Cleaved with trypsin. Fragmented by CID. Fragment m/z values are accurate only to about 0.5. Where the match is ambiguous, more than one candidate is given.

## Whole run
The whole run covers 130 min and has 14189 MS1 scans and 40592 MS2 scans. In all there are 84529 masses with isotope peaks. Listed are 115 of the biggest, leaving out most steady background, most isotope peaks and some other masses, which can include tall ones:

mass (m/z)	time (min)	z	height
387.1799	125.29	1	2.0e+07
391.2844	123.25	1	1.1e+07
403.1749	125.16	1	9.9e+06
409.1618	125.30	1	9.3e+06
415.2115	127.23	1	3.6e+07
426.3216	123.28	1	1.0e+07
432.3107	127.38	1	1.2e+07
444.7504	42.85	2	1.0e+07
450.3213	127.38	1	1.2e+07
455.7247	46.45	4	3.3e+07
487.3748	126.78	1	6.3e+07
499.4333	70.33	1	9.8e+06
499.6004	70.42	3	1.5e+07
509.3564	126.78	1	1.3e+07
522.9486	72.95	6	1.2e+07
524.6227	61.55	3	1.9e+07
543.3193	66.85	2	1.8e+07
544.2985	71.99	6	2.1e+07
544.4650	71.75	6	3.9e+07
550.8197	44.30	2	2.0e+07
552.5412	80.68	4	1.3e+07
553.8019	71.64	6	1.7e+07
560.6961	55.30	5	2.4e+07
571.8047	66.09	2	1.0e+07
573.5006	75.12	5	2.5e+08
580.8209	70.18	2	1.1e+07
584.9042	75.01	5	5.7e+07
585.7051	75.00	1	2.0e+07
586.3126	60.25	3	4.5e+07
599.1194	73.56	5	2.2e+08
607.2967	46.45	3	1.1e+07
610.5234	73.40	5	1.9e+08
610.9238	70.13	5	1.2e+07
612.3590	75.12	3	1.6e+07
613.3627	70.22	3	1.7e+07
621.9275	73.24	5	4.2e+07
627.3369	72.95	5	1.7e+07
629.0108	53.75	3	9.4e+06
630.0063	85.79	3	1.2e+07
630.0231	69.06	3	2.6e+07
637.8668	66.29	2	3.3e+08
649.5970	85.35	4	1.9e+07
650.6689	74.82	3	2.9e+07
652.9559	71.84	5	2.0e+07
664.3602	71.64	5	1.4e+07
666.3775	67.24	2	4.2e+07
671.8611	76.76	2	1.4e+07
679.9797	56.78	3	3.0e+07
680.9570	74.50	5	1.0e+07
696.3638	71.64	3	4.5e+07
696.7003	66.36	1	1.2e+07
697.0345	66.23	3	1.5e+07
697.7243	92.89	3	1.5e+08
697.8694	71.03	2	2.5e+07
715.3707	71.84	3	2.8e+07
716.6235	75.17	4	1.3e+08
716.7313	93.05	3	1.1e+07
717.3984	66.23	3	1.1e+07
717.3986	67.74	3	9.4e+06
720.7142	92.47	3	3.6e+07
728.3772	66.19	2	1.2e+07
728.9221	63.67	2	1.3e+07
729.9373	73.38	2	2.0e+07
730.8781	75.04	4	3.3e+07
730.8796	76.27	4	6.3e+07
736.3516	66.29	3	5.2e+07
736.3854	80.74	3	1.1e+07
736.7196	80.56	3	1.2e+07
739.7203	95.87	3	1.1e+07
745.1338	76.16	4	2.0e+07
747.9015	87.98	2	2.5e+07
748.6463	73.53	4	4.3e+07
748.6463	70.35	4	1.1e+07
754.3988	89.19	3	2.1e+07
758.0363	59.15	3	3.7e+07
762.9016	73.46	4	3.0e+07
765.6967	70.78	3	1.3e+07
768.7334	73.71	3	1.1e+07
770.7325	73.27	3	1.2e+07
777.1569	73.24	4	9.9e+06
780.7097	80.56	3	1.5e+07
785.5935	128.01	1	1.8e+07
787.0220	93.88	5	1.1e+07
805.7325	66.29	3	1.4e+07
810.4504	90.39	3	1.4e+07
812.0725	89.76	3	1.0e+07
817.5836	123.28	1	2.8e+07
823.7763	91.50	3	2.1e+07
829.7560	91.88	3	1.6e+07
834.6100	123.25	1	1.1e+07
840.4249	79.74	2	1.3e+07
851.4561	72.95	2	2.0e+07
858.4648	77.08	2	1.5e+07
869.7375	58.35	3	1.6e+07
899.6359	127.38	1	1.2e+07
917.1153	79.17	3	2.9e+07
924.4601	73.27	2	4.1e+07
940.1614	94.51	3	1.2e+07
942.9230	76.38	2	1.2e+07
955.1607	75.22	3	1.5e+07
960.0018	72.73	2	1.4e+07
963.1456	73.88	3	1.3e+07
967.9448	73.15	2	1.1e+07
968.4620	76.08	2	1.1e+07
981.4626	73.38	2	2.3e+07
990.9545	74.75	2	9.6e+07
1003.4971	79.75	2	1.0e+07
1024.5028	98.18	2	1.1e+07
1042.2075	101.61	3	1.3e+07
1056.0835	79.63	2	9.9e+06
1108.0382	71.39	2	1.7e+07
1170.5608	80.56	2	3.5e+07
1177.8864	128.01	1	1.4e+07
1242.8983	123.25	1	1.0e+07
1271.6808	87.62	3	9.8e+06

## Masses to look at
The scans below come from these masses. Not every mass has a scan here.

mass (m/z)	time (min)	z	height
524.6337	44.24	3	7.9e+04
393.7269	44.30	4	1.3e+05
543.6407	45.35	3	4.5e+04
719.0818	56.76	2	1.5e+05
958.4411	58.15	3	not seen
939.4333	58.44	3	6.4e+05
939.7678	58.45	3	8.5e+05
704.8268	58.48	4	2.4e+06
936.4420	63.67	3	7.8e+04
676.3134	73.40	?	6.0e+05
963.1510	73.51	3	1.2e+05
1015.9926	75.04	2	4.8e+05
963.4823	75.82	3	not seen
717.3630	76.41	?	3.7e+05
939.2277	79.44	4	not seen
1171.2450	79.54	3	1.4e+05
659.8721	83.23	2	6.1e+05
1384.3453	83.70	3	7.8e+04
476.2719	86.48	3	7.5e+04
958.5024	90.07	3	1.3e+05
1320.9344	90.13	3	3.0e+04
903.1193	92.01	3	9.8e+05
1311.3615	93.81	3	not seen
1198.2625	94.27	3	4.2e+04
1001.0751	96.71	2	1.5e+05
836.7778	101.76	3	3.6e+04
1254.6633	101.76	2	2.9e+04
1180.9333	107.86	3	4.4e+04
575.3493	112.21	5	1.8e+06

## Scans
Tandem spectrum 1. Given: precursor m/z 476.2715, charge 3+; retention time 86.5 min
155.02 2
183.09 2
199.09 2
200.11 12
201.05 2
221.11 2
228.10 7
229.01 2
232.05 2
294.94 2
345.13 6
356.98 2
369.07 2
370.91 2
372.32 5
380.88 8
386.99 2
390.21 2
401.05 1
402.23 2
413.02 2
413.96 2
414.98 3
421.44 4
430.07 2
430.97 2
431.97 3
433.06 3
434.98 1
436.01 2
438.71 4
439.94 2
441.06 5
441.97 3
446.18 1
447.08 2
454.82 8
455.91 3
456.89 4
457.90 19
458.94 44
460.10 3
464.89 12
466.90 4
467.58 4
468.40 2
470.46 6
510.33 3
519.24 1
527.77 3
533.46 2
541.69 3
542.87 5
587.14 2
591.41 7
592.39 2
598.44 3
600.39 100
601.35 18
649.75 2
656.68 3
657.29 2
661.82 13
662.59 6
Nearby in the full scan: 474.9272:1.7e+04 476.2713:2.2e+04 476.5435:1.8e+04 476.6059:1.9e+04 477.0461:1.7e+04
Peaks accounted for:
- y3 +LGR, 345.13
- y6(2+) +REI, 372.32
- y9(2+) +ELV, 542.87
- y10(2+) +D, 600.39
- b2 +NL, 228.10
- b9(2+), 541.69
- b10(2+) +L, 598.44
- a2, 200.11
Matches:
#1 NLDELVREILGR, probability 0.99

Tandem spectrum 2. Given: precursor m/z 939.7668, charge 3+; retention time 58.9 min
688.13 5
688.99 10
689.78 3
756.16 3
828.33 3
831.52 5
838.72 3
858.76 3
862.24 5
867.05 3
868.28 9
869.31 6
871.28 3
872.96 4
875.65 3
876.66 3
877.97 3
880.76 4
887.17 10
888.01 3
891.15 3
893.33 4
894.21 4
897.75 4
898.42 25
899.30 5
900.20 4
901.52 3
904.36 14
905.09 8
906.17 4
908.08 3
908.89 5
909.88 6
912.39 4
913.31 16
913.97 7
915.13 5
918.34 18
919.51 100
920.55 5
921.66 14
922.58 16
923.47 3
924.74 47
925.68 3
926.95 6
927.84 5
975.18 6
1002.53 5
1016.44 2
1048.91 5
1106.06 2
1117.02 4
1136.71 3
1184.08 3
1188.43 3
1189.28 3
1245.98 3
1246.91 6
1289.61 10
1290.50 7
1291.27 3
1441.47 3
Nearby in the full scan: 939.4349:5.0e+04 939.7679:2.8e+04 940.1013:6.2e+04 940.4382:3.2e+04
Peaks accounted for:
- y8, 868.28
- y16(2+), 867.05
- y24(2+), 1289.61
Matches:
#1 THSDSDILTNIEDPSSHVPEFSSSSK via the M+1 peak, probability 0.35

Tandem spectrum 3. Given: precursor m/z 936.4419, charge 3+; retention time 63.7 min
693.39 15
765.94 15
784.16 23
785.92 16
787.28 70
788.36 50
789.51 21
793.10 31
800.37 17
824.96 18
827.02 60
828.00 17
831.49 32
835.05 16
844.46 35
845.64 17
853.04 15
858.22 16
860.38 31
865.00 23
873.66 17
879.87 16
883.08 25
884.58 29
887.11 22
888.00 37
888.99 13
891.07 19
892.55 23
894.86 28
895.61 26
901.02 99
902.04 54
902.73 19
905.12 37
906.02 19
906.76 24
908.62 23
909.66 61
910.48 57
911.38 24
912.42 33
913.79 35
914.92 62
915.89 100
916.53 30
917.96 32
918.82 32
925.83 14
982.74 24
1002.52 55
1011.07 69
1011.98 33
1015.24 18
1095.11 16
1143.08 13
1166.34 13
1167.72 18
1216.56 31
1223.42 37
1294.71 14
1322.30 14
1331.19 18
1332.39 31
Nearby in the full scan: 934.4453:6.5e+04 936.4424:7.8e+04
Peaks accounted for:
- y7, 787.28
- y8 +E, 916.53
- y10 +C[Carbamidomethyl]F, 1223.42
- y11 +A, 1294.71
- y16(2+), 912.42
- b14(2+), 793.10
- b17(2+) +C[Carbamidomethyl]FE, 1011.07
- b19(2+) +PA, 1095.11
- b23(2+) or y23-H2O(2+), 1331.19
Matches:
#1 [Carbamidomethyl]-AYHEQLSVAEITNAC[Carbamidomethyl]FEPANQMVK, probability 0.20
#2 AYHEQLSVAE[Carbamidomethyl]ITNAC[Carbamidomethyl]FEPANQMVK, probability 0.10
#3 AYH[Carbamidomethyl]EQLSVAEITNAC[Carbamidomethyl]FEPANQMVK, probability 0.05
The peaks do not settle the modification site.

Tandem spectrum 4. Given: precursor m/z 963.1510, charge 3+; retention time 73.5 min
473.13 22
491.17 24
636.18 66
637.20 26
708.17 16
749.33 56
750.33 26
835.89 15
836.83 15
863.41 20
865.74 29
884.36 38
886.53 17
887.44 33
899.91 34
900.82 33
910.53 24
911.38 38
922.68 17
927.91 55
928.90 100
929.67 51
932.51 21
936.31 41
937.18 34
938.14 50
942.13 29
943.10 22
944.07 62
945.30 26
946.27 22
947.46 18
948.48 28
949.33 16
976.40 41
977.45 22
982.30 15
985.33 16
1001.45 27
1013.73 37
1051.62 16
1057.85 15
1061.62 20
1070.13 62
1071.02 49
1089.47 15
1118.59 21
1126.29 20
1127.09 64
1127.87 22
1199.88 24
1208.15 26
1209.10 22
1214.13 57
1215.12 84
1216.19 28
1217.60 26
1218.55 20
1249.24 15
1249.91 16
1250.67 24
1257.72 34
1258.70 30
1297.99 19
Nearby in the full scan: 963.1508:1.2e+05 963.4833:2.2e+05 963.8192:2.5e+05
Peaks accounted for:
- y4, 473.13
- y5 +Y, 636.18
- y6 +L, 749.33
- y8 +NL, 976.40
- y9 +L, 1089.47
- y10 +Q, 1217.60
- y15(2+), 886.53
- y16(2+) +D, 944.07
- b8, 1001.45
- b14(2+), 835.89
- b15(2+) +Q, 899.91
- b17(2+) +LN, 1013.73
- b18(2+) +L, 1070.13
- b19(2+) +L, 1126.29
- b20(2+) +Y, 1208.15
- b21(2+) +V, 1257.72
- y5 M+1, 637.20
- y6 M+1, 750.33
- y8 M+1, 977.45
- y10 M+1, 1218.55
Matches:
#1 FFYSDQNVDSRDPVQLNLLYVQAR, probability 0.90

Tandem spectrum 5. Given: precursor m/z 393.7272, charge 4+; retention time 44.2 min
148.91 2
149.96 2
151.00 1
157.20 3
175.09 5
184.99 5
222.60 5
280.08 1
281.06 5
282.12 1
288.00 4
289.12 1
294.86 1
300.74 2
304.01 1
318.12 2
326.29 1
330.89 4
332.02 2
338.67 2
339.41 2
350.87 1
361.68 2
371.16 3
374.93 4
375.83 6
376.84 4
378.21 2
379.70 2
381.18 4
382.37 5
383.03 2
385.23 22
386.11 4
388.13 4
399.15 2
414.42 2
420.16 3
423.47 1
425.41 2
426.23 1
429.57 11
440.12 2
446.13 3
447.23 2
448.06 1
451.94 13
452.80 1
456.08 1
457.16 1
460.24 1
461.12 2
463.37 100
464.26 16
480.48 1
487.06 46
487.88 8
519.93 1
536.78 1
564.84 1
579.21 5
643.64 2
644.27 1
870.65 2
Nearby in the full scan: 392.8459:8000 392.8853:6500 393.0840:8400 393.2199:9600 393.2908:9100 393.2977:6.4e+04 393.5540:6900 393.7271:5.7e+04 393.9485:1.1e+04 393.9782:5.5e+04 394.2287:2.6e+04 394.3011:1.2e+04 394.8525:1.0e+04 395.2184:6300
Peaks accounted for:
- y1 +R, 175.09
- y3(2+) +IR, 222.60
- y7(2+), 451.94
- y11(3+), 463.37
- y12(3+) +A, 487.06
- b2 +LA, 184.99
Matches:
#1 LAIRESIESEIRR, probability 0.95

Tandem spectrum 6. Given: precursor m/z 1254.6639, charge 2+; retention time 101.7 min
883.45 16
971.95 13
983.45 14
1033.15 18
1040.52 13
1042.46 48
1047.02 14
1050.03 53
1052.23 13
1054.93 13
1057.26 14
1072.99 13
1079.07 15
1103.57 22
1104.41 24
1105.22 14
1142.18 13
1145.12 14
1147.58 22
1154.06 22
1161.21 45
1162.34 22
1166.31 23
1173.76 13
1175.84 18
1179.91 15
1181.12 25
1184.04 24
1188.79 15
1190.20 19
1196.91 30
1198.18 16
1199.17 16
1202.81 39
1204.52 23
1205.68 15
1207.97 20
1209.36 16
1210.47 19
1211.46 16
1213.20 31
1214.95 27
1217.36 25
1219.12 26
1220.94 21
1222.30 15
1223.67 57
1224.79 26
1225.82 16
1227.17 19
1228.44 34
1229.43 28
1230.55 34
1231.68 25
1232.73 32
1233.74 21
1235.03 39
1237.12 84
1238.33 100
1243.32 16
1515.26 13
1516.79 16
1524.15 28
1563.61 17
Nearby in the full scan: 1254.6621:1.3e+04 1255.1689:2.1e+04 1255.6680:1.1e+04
Peaks accounted for:
- y9, 1054.93
- y10 +E, 1184.04
- y13 +NPE, 1524.15
- b12, 1196.91
Matches:
#1 AIGQTELNASNPEEVLQLAAQRR, probability 0.90

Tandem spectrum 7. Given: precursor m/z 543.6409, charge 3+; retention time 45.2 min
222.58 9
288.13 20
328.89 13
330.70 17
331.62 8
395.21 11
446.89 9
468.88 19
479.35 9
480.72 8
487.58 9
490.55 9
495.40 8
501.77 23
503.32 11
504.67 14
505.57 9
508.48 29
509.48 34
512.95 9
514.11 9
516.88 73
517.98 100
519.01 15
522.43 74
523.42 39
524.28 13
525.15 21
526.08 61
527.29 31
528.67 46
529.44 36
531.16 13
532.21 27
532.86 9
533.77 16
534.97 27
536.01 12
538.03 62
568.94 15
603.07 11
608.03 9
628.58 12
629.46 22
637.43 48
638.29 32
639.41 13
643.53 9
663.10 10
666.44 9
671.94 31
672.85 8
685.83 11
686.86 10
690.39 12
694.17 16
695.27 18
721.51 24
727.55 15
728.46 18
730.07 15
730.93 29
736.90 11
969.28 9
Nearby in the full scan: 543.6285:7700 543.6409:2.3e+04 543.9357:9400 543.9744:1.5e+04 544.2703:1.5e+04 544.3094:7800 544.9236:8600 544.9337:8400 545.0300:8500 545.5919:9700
Peaks accounted for:
- y6(2+), 395.21
- y8(2+) +SI, 495.40
- y12(2+), 730.07
- b6, 727.55
- b9(2+) +IES, 528.67
- y5(2+) or y8(3+), 330.70
- prec-H2O(3+), 538.03
Matches:
#1 [Carbamidomethyl]-LAIRESIESEIRR, probability 0.80

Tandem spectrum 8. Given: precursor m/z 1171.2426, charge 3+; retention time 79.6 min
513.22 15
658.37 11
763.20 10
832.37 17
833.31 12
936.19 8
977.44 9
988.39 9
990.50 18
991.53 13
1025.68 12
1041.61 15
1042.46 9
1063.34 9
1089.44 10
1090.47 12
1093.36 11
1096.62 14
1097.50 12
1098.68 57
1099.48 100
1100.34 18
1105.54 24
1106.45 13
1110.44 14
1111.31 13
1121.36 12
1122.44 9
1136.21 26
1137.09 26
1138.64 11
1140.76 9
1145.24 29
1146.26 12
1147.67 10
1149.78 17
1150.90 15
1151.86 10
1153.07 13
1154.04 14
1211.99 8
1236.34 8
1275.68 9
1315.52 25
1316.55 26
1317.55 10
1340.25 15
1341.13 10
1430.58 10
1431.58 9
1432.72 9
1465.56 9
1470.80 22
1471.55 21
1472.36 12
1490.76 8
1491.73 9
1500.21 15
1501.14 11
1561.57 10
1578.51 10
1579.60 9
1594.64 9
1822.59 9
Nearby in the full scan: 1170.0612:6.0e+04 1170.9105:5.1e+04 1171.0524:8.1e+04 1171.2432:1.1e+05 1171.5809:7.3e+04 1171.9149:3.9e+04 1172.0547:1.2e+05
Peaks accounted for:
- y5, 513.22
- y8 +FTA, 832.37
- y10 +GV, 988.39
- y11 +T, 1089.44
- y13 +PE, 1315.52
- y13(2+), 658.37
- y14 +D, 1430.58
- y18(2+), 936.19
- y27(2+), 1470.80
- b20(2+), 1098.68
- b22(2+) +PE, 1211.99
- b25(2+) +TGV, 1340.25
- b28-H2O(2+), 1490.76
- y13 M+1, 1316.55
- y14 M+1, 1431.58
Matches:
#1 SEPGTVPFDRVLLNDGGYYDPETGVFTAPLAGR via the M+1 peak, probability 0.40
#2 SEPGTVPFDRVLLN[Deamidated]DGGYYDPETGVFTAPLAGR, probability 0.30
Deamidation and a 13C precursor both add about 1 Da.

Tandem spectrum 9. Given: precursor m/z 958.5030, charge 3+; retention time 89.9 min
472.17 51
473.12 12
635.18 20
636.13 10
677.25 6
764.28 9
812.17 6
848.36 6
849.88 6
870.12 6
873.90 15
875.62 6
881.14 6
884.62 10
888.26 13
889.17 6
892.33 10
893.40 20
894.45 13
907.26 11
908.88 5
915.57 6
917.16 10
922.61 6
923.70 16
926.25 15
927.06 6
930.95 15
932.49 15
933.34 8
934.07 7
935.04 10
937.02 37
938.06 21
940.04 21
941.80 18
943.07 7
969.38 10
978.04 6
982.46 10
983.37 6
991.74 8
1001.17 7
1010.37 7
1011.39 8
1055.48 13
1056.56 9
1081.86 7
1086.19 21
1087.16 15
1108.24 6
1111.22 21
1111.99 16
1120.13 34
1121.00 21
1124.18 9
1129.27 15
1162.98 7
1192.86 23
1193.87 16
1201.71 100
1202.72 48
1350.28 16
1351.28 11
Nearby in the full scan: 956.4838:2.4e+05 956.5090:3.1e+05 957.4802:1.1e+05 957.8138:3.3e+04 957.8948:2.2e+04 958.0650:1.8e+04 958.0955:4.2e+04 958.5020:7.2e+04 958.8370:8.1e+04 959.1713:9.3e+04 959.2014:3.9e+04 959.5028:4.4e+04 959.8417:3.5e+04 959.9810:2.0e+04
Peaks accounted for:
- y4, 472.17
- y5 +Y, 635.18
- y6 +E, 764.28
- y7 +Q, 892.33
- y14(2+), 812.17
- y16(2+) +QI, 932.49
- y20(2+), 1124.18
- b9, 1010.37
- b16(2+), 884.62
- b17(2+) +T, 935.04
- b18(2+) +L, 991.74
- b19(2+) +Q, 1055.48
- b20(2+) +E, 1120.13
- b21(2+) +Y, 1201.71
- b24(2+) +PSI, 1350.28
- b20-H2O(2+), 1111.22
- a9 or b18-H2O(2+), 982.46
- y4 M+1, 473.12
- y5 M+1, 636.13
Matches:
#1 [Carbamidomethyl]-GRQLDALAQQIATLC[Carbamidomethyl]ATLQEYPSIR, probability 0.35

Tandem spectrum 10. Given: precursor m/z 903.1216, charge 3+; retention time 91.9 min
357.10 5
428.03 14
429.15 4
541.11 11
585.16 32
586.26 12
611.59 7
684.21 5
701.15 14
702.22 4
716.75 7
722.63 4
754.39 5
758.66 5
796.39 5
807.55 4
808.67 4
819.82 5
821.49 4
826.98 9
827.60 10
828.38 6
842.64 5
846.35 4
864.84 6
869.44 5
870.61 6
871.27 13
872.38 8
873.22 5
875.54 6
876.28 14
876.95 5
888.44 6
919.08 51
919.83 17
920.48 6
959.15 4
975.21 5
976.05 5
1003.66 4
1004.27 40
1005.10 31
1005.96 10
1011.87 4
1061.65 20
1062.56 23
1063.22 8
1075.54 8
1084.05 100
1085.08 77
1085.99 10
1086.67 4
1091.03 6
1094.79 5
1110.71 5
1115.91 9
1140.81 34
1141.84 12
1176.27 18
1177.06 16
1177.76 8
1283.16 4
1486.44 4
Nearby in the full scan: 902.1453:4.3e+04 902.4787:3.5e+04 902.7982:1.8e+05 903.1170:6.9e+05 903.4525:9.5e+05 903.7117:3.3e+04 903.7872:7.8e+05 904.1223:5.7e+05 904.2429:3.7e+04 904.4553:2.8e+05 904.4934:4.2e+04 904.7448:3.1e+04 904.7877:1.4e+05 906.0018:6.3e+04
Peaks accounted for:
- y5, 586.26
- y15(2+), 875.54
- y16(2+) +S, 919.08
- y18(2+) +GL, 1004.27
- y19(2+) +C[Carbamidomethyl], 1084.05
- y20(2+) +I, 1140.81
- y21(2+) +A, 1176.27
- y22(3+) +Q, 826.98
- b3 +DLQ, 357.10
- b4 +A, 428.03
- b5 +I, 541.11
- b6 +C[Carbamidomethyl], 701.15
- b8 +GL, 871.27
- b19(2+), 1061.65
- b6-NH3, 684.21
- b4 M+1, 429.15
- b6 M+1, 702.22
- b8 M+1, 872.38
Matches:
#1 DLQAIC[Carbamidomethyl]GLSC[Carbamidomethyl]DELSSMVLELKGLR, probability 0.90

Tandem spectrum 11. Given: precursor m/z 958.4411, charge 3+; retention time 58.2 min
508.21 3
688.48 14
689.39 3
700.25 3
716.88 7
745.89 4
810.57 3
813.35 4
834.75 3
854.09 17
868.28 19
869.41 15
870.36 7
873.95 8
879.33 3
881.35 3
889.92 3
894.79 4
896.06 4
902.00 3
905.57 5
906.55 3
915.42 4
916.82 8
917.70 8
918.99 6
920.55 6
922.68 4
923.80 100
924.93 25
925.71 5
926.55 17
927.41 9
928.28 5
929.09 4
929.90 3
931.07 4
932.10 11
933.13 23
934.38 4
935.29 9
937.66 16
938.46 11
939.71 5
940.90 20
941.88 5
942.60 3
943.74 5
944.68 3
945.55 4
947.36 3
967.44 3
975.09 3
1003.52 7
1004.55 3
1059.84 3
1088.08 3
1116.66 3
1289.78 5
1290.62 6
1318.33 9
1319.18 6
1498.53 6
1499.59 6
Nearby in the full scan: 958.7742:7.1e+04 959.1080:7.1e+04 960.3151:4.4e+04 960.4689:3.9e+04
Peaks accounted for: nothing assigned
Matches: no confident match

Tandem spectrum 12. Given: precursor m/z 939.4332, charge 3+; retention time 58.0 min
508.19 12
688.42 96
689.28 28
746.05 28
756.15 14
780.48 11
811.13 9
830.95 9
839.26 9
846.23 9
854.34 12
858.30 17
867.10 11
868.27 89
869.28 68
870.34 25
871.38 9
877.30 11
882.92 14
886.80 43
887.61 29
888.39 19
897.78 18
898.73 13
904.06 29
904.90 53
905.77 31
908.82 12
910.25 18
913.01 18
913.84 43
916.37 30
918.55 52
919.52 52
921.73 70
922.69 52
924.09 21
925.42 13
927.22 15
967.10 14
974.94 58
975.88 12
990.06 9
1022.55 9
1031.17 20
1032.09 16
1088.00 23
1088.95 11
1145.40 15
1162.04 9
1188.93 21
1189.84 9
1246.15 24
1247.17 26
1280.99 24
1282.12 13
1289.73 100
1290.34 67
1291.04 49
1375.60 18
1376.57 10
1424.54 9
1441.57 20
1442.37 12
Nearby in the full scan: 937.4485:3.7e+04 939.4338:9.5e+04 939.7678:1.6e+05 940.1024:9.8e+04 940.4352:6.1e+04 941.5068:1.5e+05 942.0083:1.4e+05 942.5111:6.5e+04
Peaks accounted for:
- y8, 868.27
- y13, 1375.60
- y13(2+), 688.42
- y14(2+) +D, 746.05
- y16(2+) +IE, 867.10
- y17(2+) +N, 924.09
- y19(2+) +LT, 1031.17
- y21(2+) +DI, 1145.40
- y22(2+) +S, 1188.93
- y23(2+) +D, 1246.15
- y24(2+) +S, 1289.73
- b7, 756.15
- b13, 1441.57
- b17(2+), 925.42
- b17-H2O(2+), 916.37
- b18(2+) or y18(2+), 974.94
- b20(2+) or y20(2+), 1088.00
- y13 M+1, 1376.57
Matches:
#1 THSDSDILTNIEDPSSHVPEFSSSSK, probability 0.99

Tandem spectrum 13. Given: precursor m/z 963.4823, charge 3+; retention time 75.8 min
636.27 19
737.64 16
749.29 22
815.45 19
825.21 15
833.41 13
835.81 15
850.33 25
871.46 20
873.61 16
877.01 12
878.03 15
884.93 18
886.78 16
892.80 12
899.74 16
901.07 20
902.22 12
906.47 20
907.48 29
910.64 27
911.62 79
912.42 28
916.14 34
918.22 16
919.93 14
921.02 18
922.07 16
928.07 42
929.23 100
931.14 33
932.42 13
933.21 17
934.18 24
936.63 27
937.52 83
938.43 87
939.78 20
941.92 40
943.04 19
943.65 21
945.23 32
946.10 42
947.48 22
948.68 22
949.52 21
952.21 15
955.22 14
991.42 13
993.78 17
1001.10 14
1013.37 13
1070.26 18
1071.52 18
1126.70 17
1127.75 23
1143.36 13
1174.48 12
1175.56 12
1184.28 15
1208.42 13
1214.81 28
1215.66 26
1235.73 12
Peaks accounted for: nothing assigned
Matches: unassigned

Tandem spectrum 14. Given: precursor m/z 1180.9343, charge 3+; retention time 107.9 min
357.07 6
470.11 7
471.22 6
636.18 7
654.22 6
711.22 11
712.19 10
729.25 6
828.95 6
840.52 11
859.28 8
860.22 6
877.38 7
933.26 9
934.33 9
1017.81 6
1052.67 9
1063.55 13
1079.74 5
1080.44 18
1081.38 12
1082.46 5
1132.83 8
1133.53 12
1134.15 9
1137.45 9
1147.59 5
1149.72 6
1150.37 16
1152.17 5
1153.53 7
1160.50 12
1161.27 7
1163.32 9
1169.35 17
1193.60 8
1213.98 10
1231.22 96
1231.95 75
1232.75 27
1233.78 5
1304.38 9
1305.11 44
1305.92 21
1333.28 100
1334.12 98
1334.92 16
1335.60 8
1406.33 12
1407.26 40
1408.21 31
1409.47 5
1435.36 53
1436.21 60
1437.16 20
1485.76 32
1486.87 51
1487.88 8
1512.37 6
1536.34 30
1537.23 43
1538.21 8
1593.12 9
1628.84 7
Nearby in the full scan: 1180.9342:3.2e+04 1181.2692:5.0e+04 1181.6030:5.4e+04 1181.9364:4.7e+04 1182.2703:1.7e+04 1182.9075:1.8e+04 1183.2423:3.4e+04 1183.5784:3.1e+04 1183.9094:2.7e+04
Peaks accounted for:
- y23(2+), 1133.53
- y25(2+) +PV, 1231.22
- y26(2+) +F, 1305.11
- y27(2+) +G, 1333.28
- y29(2+) +GF, 1435.36
- y30(2+) +T, 1485.76
- y31(2+) +T, 1536.34
- y32(2+) +L, 1593.12
- b3 +[Carbamidomethyl]-LDA, 357.07
- b4 +L, 470.11
- b7 +TTG, 729.25
- b9 +FG, 933.26
- b10 +F, 1080.44
- b21(2+), 1052.67
- b6-H2O, 654.22
- b7-H2O, 711.22
- b10 M+1, 1081.38
Matches:
#1 [Carbamidomethyl]-LDALTTGFGFPVGAATLADEVGVDVAQHVAEDLGK, probability 0.30
#2 LD[Carbamidomethyl]ALTTGFGFPVGAATLADEVGVDVAQHVAEDLGK, probability 0.05
The peaks do not settle the modification site.

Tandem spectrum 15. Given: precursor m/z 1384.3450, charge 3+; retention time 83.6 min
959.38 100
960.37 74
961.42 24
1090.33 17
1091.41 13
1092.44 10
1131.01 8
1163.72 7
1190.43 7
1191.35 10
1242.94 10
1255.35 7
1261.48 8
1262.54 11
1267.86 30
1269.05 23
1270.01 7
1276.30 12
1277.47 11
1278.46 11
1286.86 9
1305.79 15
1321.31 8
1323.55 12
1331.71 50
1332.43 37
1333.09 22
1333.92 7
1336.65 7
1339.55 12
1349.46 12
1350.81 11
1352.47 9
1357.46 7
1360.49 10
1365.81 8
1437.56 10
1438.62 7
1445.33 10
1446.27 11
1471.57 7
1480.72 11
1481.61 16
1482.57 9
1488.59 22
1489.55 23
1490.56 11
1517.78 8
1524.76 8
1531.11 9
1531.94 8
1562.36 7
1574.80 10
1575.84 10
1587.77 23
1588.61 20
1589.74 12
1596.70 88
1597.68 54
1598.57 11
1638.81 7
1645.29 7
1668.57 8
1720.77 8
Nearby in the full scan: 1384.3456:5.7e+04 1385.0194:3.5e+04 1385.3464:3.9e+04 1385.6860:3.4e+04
Peaks accounted for:
- y9, 959.38
- y10 +M, 1090.33
- y12 +C[Carbamidomethyl]V, 1349.46
- y14 +SC[Carbamidomethyl], 1596.70
- y23(2+), 1267.86
- y24(2+) +K, 1331.71
- y26(2+) +QV, 1445.33
- y27(2+) +A, 1480.72
- b9, 1190.43
- b10 +A, 1261.48
- b12 +QV, 1488.59
- b23(2+), 1321.31
- b25(2+) +C[Carbamidomethyl]C[Carbamidomethyl], 1481.61
- b26(2+) +V, 1531.11
- y12-NH3, 1332.43
- y9 M+1, 960.37
- y10 M+1, 1091.41
- b12 M+1, 1489.55
- y14 M+1, 1597.68
Matches:
#1 TQLEQLYQWAQVKPNSNQVNLASC[Carbamidomethyl]C[Carbamidomethyl]VMPPDLTAFAK via the M+1 peak, probability 0.45
#2 TQ[Deamidated]LEQLYQWAQVKPNSNQVNLASC[Carbamidomethyl]C[Carbamidomethyl]VMPPDLTAFAK, probability 0.05
#3 TQLEQ[Deamidated]LYQWAQVKPNSNQVNLASC[Carbamidomethyl]C[Carbamidomethyl]VMPPDLTAFAK, probability 0.05
#4 TQLEQLYQ[Deamidated]WAQVKPNSNQVNLASC[Carbamidomethyl]C[Carbamidomethyl]VMPPDLTAFAK, probability 0.05

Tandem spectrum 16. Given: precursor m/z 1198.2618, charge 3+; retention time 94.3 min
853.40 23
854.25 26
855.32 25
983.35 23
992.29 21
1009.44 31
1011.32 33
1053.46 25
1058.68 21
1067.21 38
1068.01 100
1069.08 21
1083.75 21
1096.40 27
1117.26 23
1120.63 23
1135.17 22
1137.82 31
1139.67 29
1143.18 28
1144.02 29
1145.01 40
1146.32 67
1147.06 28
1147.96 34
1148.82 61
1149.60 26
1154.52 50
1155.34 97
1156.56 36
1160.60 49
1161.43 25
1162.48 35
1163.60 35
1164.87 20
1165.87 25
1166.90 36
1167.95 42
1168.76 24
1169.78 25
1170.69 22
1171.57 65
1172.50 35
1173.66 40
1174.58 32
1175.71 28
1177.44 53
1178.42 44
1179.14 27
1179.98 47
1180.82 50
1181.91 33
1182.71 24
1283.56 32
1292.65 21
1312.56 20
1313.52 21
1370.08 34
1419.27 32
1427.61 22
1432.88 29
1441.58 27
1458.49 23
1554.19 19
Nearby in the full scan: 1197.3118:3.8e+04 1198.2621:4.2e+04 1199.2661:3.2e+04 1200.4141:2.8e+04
Peaks accounted for:
- y21(2+), 1164.87
- y24(2+) +GQA, 1292.65
- y27(2+) +GNV, 1427.61
- b10, 1009.44
- b20(2+), 1011.32
- b21(2+) +I, 1068.01
- b22(2+) +G, 1096.40
- b23(2+) +E, 1160.60
- b26(2+) +SDT, 1312.56
- b27(2+) +D, 1370.08
- y9-H2O, 1053.46
- y13-H2O, 1441.58
- b21-H2O(2+), 1058.68
Matches:
#1 QNLLQAAGNVGQASGELLQQIGESDTDPHFQDVL, probability 0.60

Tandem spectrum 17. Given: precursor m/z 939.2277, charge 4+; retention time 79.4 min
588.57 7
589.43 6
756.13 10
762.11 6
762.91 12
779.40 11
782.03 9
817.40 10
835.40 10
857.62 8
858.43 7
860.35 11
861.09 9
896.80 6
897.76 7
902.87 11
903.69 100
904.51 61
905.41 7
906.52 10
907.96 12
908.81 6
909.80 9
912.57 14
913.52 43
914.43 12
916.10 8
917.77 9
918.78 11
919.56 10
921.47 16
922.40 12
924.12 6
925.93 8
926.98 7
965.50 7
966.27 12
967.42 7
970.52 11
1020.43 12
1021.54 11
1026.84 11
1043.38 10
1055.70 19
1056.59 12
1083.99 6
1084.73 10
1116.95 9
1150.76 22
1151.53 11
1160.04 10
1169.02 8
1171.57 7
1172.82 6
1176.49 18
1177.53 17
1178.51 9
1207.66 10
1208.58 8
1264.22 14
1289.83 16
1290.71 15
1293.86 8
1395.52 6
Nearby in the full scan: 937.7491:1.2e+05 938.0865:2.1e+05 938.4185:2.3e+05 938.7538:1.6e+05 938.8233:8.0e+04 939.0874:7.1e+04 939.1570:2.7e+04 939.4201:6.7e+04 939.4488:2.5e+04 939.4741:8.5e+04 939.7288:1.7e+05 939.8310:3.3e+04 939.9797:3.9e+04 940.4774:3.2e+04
Peaks accounted for:
- y6, 756.13
- y8 +PI, 966.27
- y10 +PL, 1176.49
- b11, 1207.66
- b19(2+), 1020.43
- b24(2+), 1289.83
- y8 M+1, 967.42
- b11 M+1, 1208.58
Matches:
#1 VLALYNQHNPGASASPC[Carbamidomethyl]C[Carbamidomethyl]VPQALEPLPIVYYVGR, probability 0.90

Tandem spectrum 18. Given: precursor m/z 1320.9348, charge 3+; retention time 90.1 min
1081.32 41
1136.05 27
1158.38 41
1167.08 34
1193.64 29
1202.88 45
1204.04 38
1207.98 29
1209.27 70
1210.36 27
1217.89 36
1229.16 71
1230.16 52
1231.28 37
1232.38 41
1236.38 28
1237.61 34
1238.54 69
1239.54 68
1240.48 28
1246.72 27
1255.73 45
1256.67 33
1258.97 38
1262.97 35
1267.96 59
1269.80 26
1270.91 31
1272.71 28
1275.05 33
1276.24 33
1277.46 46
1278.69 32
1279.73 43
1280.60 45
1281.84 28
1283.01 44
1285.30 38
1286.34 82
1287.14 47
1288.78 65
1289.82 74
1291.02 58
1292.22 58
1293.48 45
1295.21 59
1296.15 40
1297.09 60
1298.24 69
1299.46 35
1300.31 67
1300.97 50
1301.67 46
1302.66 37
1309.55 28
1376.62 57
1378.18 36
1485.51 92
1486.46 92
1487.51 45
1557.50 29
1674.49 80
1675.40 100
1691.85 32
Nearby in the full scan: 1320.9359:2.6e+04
Peaks accounted for:
- y8, 1081.32
- b20(2+), 1167.08
- b21-H2O(2+), 1193.64
- y11 or y25(2+), 1485.51
Matches:
#1 RSPLTIC[Carbamidomethyl]YPEYTGSNTYEEAAAYIQC[Carbamidomethyl]QFEDLNR via the M+1 peak, probability 0.30
#2 RSPLTIC[Carbamidomethyl]YPEYTGSN[Deamidated]TYEEAAAYIQC[Carbamidomethyl]QFEDLNR, probability 0.10
#3 RSPLTIC[Carbamidomethyl]YPEYTGSNTYEEAAAYIQ[Deamidated]C[Carbamidomethyl]QFEDLNR, probability 0.05

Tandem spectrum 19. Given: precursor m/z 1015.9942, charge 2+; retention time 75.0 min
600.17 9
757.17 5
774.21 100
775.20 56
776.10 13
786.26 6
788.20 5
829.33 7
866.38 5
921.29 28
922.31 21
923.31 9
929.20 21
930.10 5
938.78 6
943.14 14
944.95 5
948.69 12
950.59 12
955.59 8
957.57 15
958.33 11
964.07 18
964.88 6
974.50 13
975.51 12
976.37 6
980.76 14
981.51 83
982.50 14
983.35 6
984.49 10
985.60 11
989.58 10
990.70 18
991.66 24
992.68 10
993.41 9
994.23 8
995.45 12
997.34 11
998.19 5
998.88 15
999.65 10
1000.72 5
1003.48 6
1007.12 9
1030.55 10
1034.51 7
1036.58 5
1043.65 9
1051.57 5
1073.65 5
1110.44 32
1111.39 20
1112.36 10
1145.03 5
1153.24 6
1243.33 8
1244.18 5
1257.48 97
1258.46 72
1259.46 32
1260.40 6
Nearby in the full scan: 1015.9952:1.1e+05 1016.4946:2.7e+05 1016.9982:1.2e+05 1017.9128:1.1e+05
Peaks accounted for:
- y8, 774.21
- y9 +F, 921.29
- y10 +L, 1034.51
- b8, 997.34
- b9 +L, 1110.44
- b10 +F, 1257.48
- y8-NH3, 757.17
- prec-H2O(2+), 1007.12
- y8 M+1, 775.20
- y9 M+1, 922.31
- b8 M+1, 998.19
- b9 M+1, 1111.39
- b10 M+1, 1258.46
Matches:
#1 [Carbamidomethyl]-FLLDHQGELFPSTDAQGV, probability 0.30

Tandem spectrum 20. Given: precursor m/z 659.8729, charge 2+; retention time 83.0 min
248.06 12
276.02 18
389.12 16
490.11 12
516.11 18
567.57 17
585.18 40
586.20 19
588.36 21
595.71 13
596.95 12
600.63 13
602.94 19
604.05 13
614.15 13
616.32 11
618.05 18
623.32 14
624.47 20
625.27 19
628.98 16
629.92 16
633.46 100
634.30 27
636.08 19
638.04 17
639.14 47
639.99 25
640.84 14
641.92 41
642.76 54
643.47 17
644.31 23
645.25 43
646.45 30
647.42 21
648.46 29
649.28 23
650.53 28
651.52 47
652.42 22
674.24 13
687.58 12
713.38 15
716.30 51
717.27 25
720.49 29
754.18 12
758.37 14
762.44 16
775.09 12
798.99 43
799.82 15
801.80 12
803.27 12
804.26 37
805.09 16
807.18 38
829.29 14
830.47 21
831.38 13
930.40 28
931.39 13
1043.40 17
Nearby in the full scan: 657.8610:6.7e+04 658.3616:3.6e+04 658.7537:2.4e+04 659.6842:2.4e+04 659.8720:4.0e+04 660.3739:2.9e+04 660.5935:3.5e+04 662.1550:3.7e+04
Peaks accounted for:
- y5, 645.25
- y6 +A, 716.30
- b4, 516.11
- b6 +SA, 674.24
- b5-H2O, 585.18
- b5-H2O M+1, 586.20
- y6 M+1, 717.27
Matches:
#1 TWLDSAKEIKK, probability 0.45

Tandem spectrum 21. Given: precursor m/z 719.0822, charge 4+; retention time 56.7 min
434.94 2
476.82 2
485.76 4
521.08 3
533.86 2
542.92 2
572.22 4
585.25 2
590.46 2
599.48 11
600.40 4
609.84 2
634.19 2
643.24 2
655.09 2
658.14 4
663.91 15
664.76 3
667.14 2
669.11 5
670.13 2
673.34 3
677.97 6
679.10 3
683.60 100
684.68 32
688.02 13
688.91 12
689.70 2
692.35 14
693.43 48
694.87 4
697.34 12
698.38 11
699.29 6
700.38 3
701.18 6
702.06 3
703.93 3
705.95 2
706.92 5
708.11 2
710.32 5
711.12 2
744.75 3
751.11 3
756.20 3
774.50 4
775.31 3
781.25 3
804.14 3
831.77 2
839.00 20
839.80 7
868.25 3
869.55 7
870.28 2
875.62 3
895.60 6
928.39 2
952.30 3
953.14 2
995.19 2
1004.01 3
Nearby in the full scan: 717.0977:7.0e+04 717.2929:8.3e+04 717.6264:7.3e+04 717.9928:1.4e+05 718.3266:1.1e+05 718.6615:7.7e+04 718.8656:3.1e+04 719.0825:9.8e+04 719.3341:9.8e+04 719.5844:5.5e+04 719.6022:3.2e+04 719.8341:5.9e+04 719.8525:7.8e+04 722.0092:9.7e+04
Peaks accounted for:
- y15(2+), 839.00
- b6, 643.24
- b8 +IL, 869.55
- b11(2+) +TNI, 599.48
- b12(2+) +E, 663.91
Matches:
#1 THSDSDILTNIED[Carbamidomethyl]PSSHVPEFSSSSK, probability 0.20
#2 THSDSDILTNIEDPSSH[Carbamidomethyl]VPEFSSSSK, probability 0.10
#3 THSDSDILTNIE[Carbamidomethyl]DPSSHVPEFSSSSK, probability 0.10
The peaks do not settle the modification site.

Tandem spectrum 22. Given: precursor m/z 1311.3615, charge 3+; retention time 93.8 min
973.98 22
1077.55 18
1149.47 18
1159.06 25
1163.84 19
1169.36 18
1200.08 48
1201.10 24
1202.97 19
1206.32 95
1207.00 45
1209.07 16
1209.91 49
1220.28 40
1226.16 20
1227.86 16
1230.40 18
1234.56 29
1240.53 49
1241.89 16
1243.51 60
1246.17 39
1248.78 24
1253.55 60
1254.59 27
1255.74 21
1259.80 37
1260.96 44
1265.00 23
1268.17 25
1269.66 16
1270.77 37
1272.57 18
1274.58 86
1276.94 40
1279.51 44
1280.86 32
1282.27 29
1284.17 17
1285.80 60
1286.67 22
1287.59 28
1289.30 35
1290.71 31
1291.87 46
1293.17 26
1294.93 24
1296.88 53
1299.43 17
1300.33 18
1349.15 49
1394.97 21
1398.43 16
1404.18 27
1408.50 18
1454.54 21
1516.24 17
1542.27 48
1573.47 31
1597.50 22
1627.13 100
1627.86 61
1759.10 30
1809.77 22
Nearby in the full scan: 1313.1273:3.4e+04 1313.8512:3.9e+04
Peaks accounted for:
- y23(2+), 1253.55
- y28(2+), 1542.27
- y30(2+) +GD, 1627.86
- y33(3+) +PTY, 1206.32
- b22(2+), 1159.06
- b23(2+) +S, 1202.97
Matches:
#1 LTTPTYGDLNHLVSLTMSGITTSLRFPGQLNADLRK via the M+1 peak, probability 0.45
#2 LTTPTYGDLN[Deamidated]HLVSLTMSGITTSLRFPGQLNADLRK, probability 0.10
Deamidation and a 13C precursor both add about 1 Da.

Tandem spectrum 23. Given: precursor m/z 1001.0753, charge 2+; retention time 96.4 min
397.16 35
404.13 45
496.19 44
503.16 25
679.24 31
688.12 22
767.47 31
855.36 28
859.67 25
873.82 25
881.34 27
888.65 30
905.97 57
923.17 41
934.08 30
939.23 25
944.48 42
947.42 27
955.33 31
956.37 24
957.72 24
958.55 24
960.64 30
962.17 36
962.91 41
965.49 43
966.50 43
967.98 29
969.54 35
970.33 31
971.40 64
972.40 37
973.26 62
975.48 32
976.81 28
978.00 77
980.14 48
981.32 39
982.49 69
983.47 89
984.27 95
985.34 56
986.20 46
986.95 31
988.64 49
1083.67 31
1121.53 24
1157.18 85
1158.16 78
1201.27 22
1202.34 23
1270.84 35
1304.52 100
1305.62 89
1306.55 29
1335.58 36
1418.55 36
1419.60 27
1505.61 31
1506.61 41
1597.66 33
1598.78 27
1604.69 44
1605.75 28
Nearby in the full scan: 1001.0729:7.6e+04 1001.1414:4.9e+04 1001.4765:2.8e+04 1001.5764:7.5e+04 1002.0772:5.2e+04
Peaks accounted for:
- y3 +AWK, 404.13
- y4 +V, 503.16
- y6 +TY, 767.47
- y11, 1304.52
- y12 +N, 1418.55
- y13 +S, 1505.61
- y14 +V, 1604.69
- y15(2+) +I, 859.67
- b3 +[Carbamidomethyl]-LLI, 397.16
- b4 +V, 496.19
- b10, 1121.53
- b12 +LT, 1335.58
- b14 +YV, 1597.66
- b6-H2O, 679.24
- y11 M+1, 1305.62
- y12 M+1, 1419.60
- b14 M+1, 1598.78
- y14 M+1, 1605.75
Matches:
#1 [Carbamidomethyl]-LLIVSNPVDILTYVAWK, probability 0.65

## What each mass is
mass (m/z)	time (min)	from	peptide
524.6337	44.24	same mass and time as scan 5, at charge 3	LAIRESIESEIRR
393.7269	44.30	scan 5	LAIRESIESEIRR
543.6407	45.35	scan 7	[Carbamidomethyl]-LAIRESIESEIRR (uncertain)
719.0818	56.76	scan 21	THSDSDILTNIED[Carbamidomethyl]PSSHVPEFSSSSK (only a guess)
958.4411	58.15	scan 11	unassigned
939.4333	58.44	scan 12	THSDSDILTNIEDPSSHVPEFSSSSK
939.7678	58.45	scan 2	THSDSDILTNIEDPSSHVPEFSSSSK via the M+1 peak (only a guess)
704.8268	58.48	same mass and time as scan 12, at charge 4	THSDSDILTNIEDPSSHVPEFSSSSK
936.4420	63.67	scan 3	[Carbamidomethyl]-AYHEQLSVAEITNAC[Carbamidomethyl]FEPANQMVK (only a guess)
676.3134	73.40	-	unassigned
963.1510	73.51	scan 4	FFYSDQNVDSRDPVQLNLLYVQAR
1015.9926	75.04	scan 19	[Carbamidomethyl]-FLLDHQGELFPSTDAQGV (only a guess)
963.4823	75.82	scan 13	unassigned
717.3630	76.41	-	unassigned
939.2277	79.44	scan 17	VLALYNQHNPGASASPC[Carbamidomethyl]C[Carbamidomethyl]VPQALEPLPIVYYVGR
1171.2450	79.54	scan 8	SEPGTVPFDRVLLNDGGYYDPETGVFTAPLAGR via the M+1 peak (only a guess)
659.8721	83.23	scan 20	TWLDSAKEIKK (only a guess)
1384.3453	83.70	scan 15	TQLEQLYQWAQVKPNSNQVNLASC[Carbamidomethyl]C[Carbamidomethyl]VMPPDLTAFAK via the M+1 peak (only a guess)
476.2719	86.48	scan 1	NLDELVREILGR
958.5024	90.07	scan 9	[Carbamidomethyl]-GRQLDALAQQIATLC[Carbamidomethyl]ATLQEYPSIR (only a guess)
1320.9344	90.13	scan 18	RSPLTIC[Carbamidomethyl]YPEYTGSNTYEEAAAYIQC[Carbamidomethyl]QFEDLNR via the M+1 peak (only a guess)
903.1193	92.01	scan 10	DLQAIC[Carbamidomethyl]GLSC[Carbamidomethyl]DELSSMVLELKGLR
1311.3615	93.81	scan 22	LTTPTYGDLNHLVSLTMSGITTSLRFPGQLNADLRK via the M+1 peak (only a guess)
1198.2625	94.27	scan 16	QNLLQAAGNVGQASGELLQQIGESDTDPHFQDVL (uncertain)
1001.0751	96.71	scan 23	[Carbamidomethyl]-LLIVSNPVDILTYVAWK (uncertain)
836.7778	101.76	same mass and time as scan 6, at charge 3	AIGQTELNASNPEEVLQLAAQRR
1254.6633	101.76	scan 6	AIGQTELNASNPEEVLQLAAQRR
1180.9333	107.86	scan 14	[Carbamidomethyl]-LDALTTGFGFPVGAATLADEVGVDVAQHVAEDLGK (only a guess)
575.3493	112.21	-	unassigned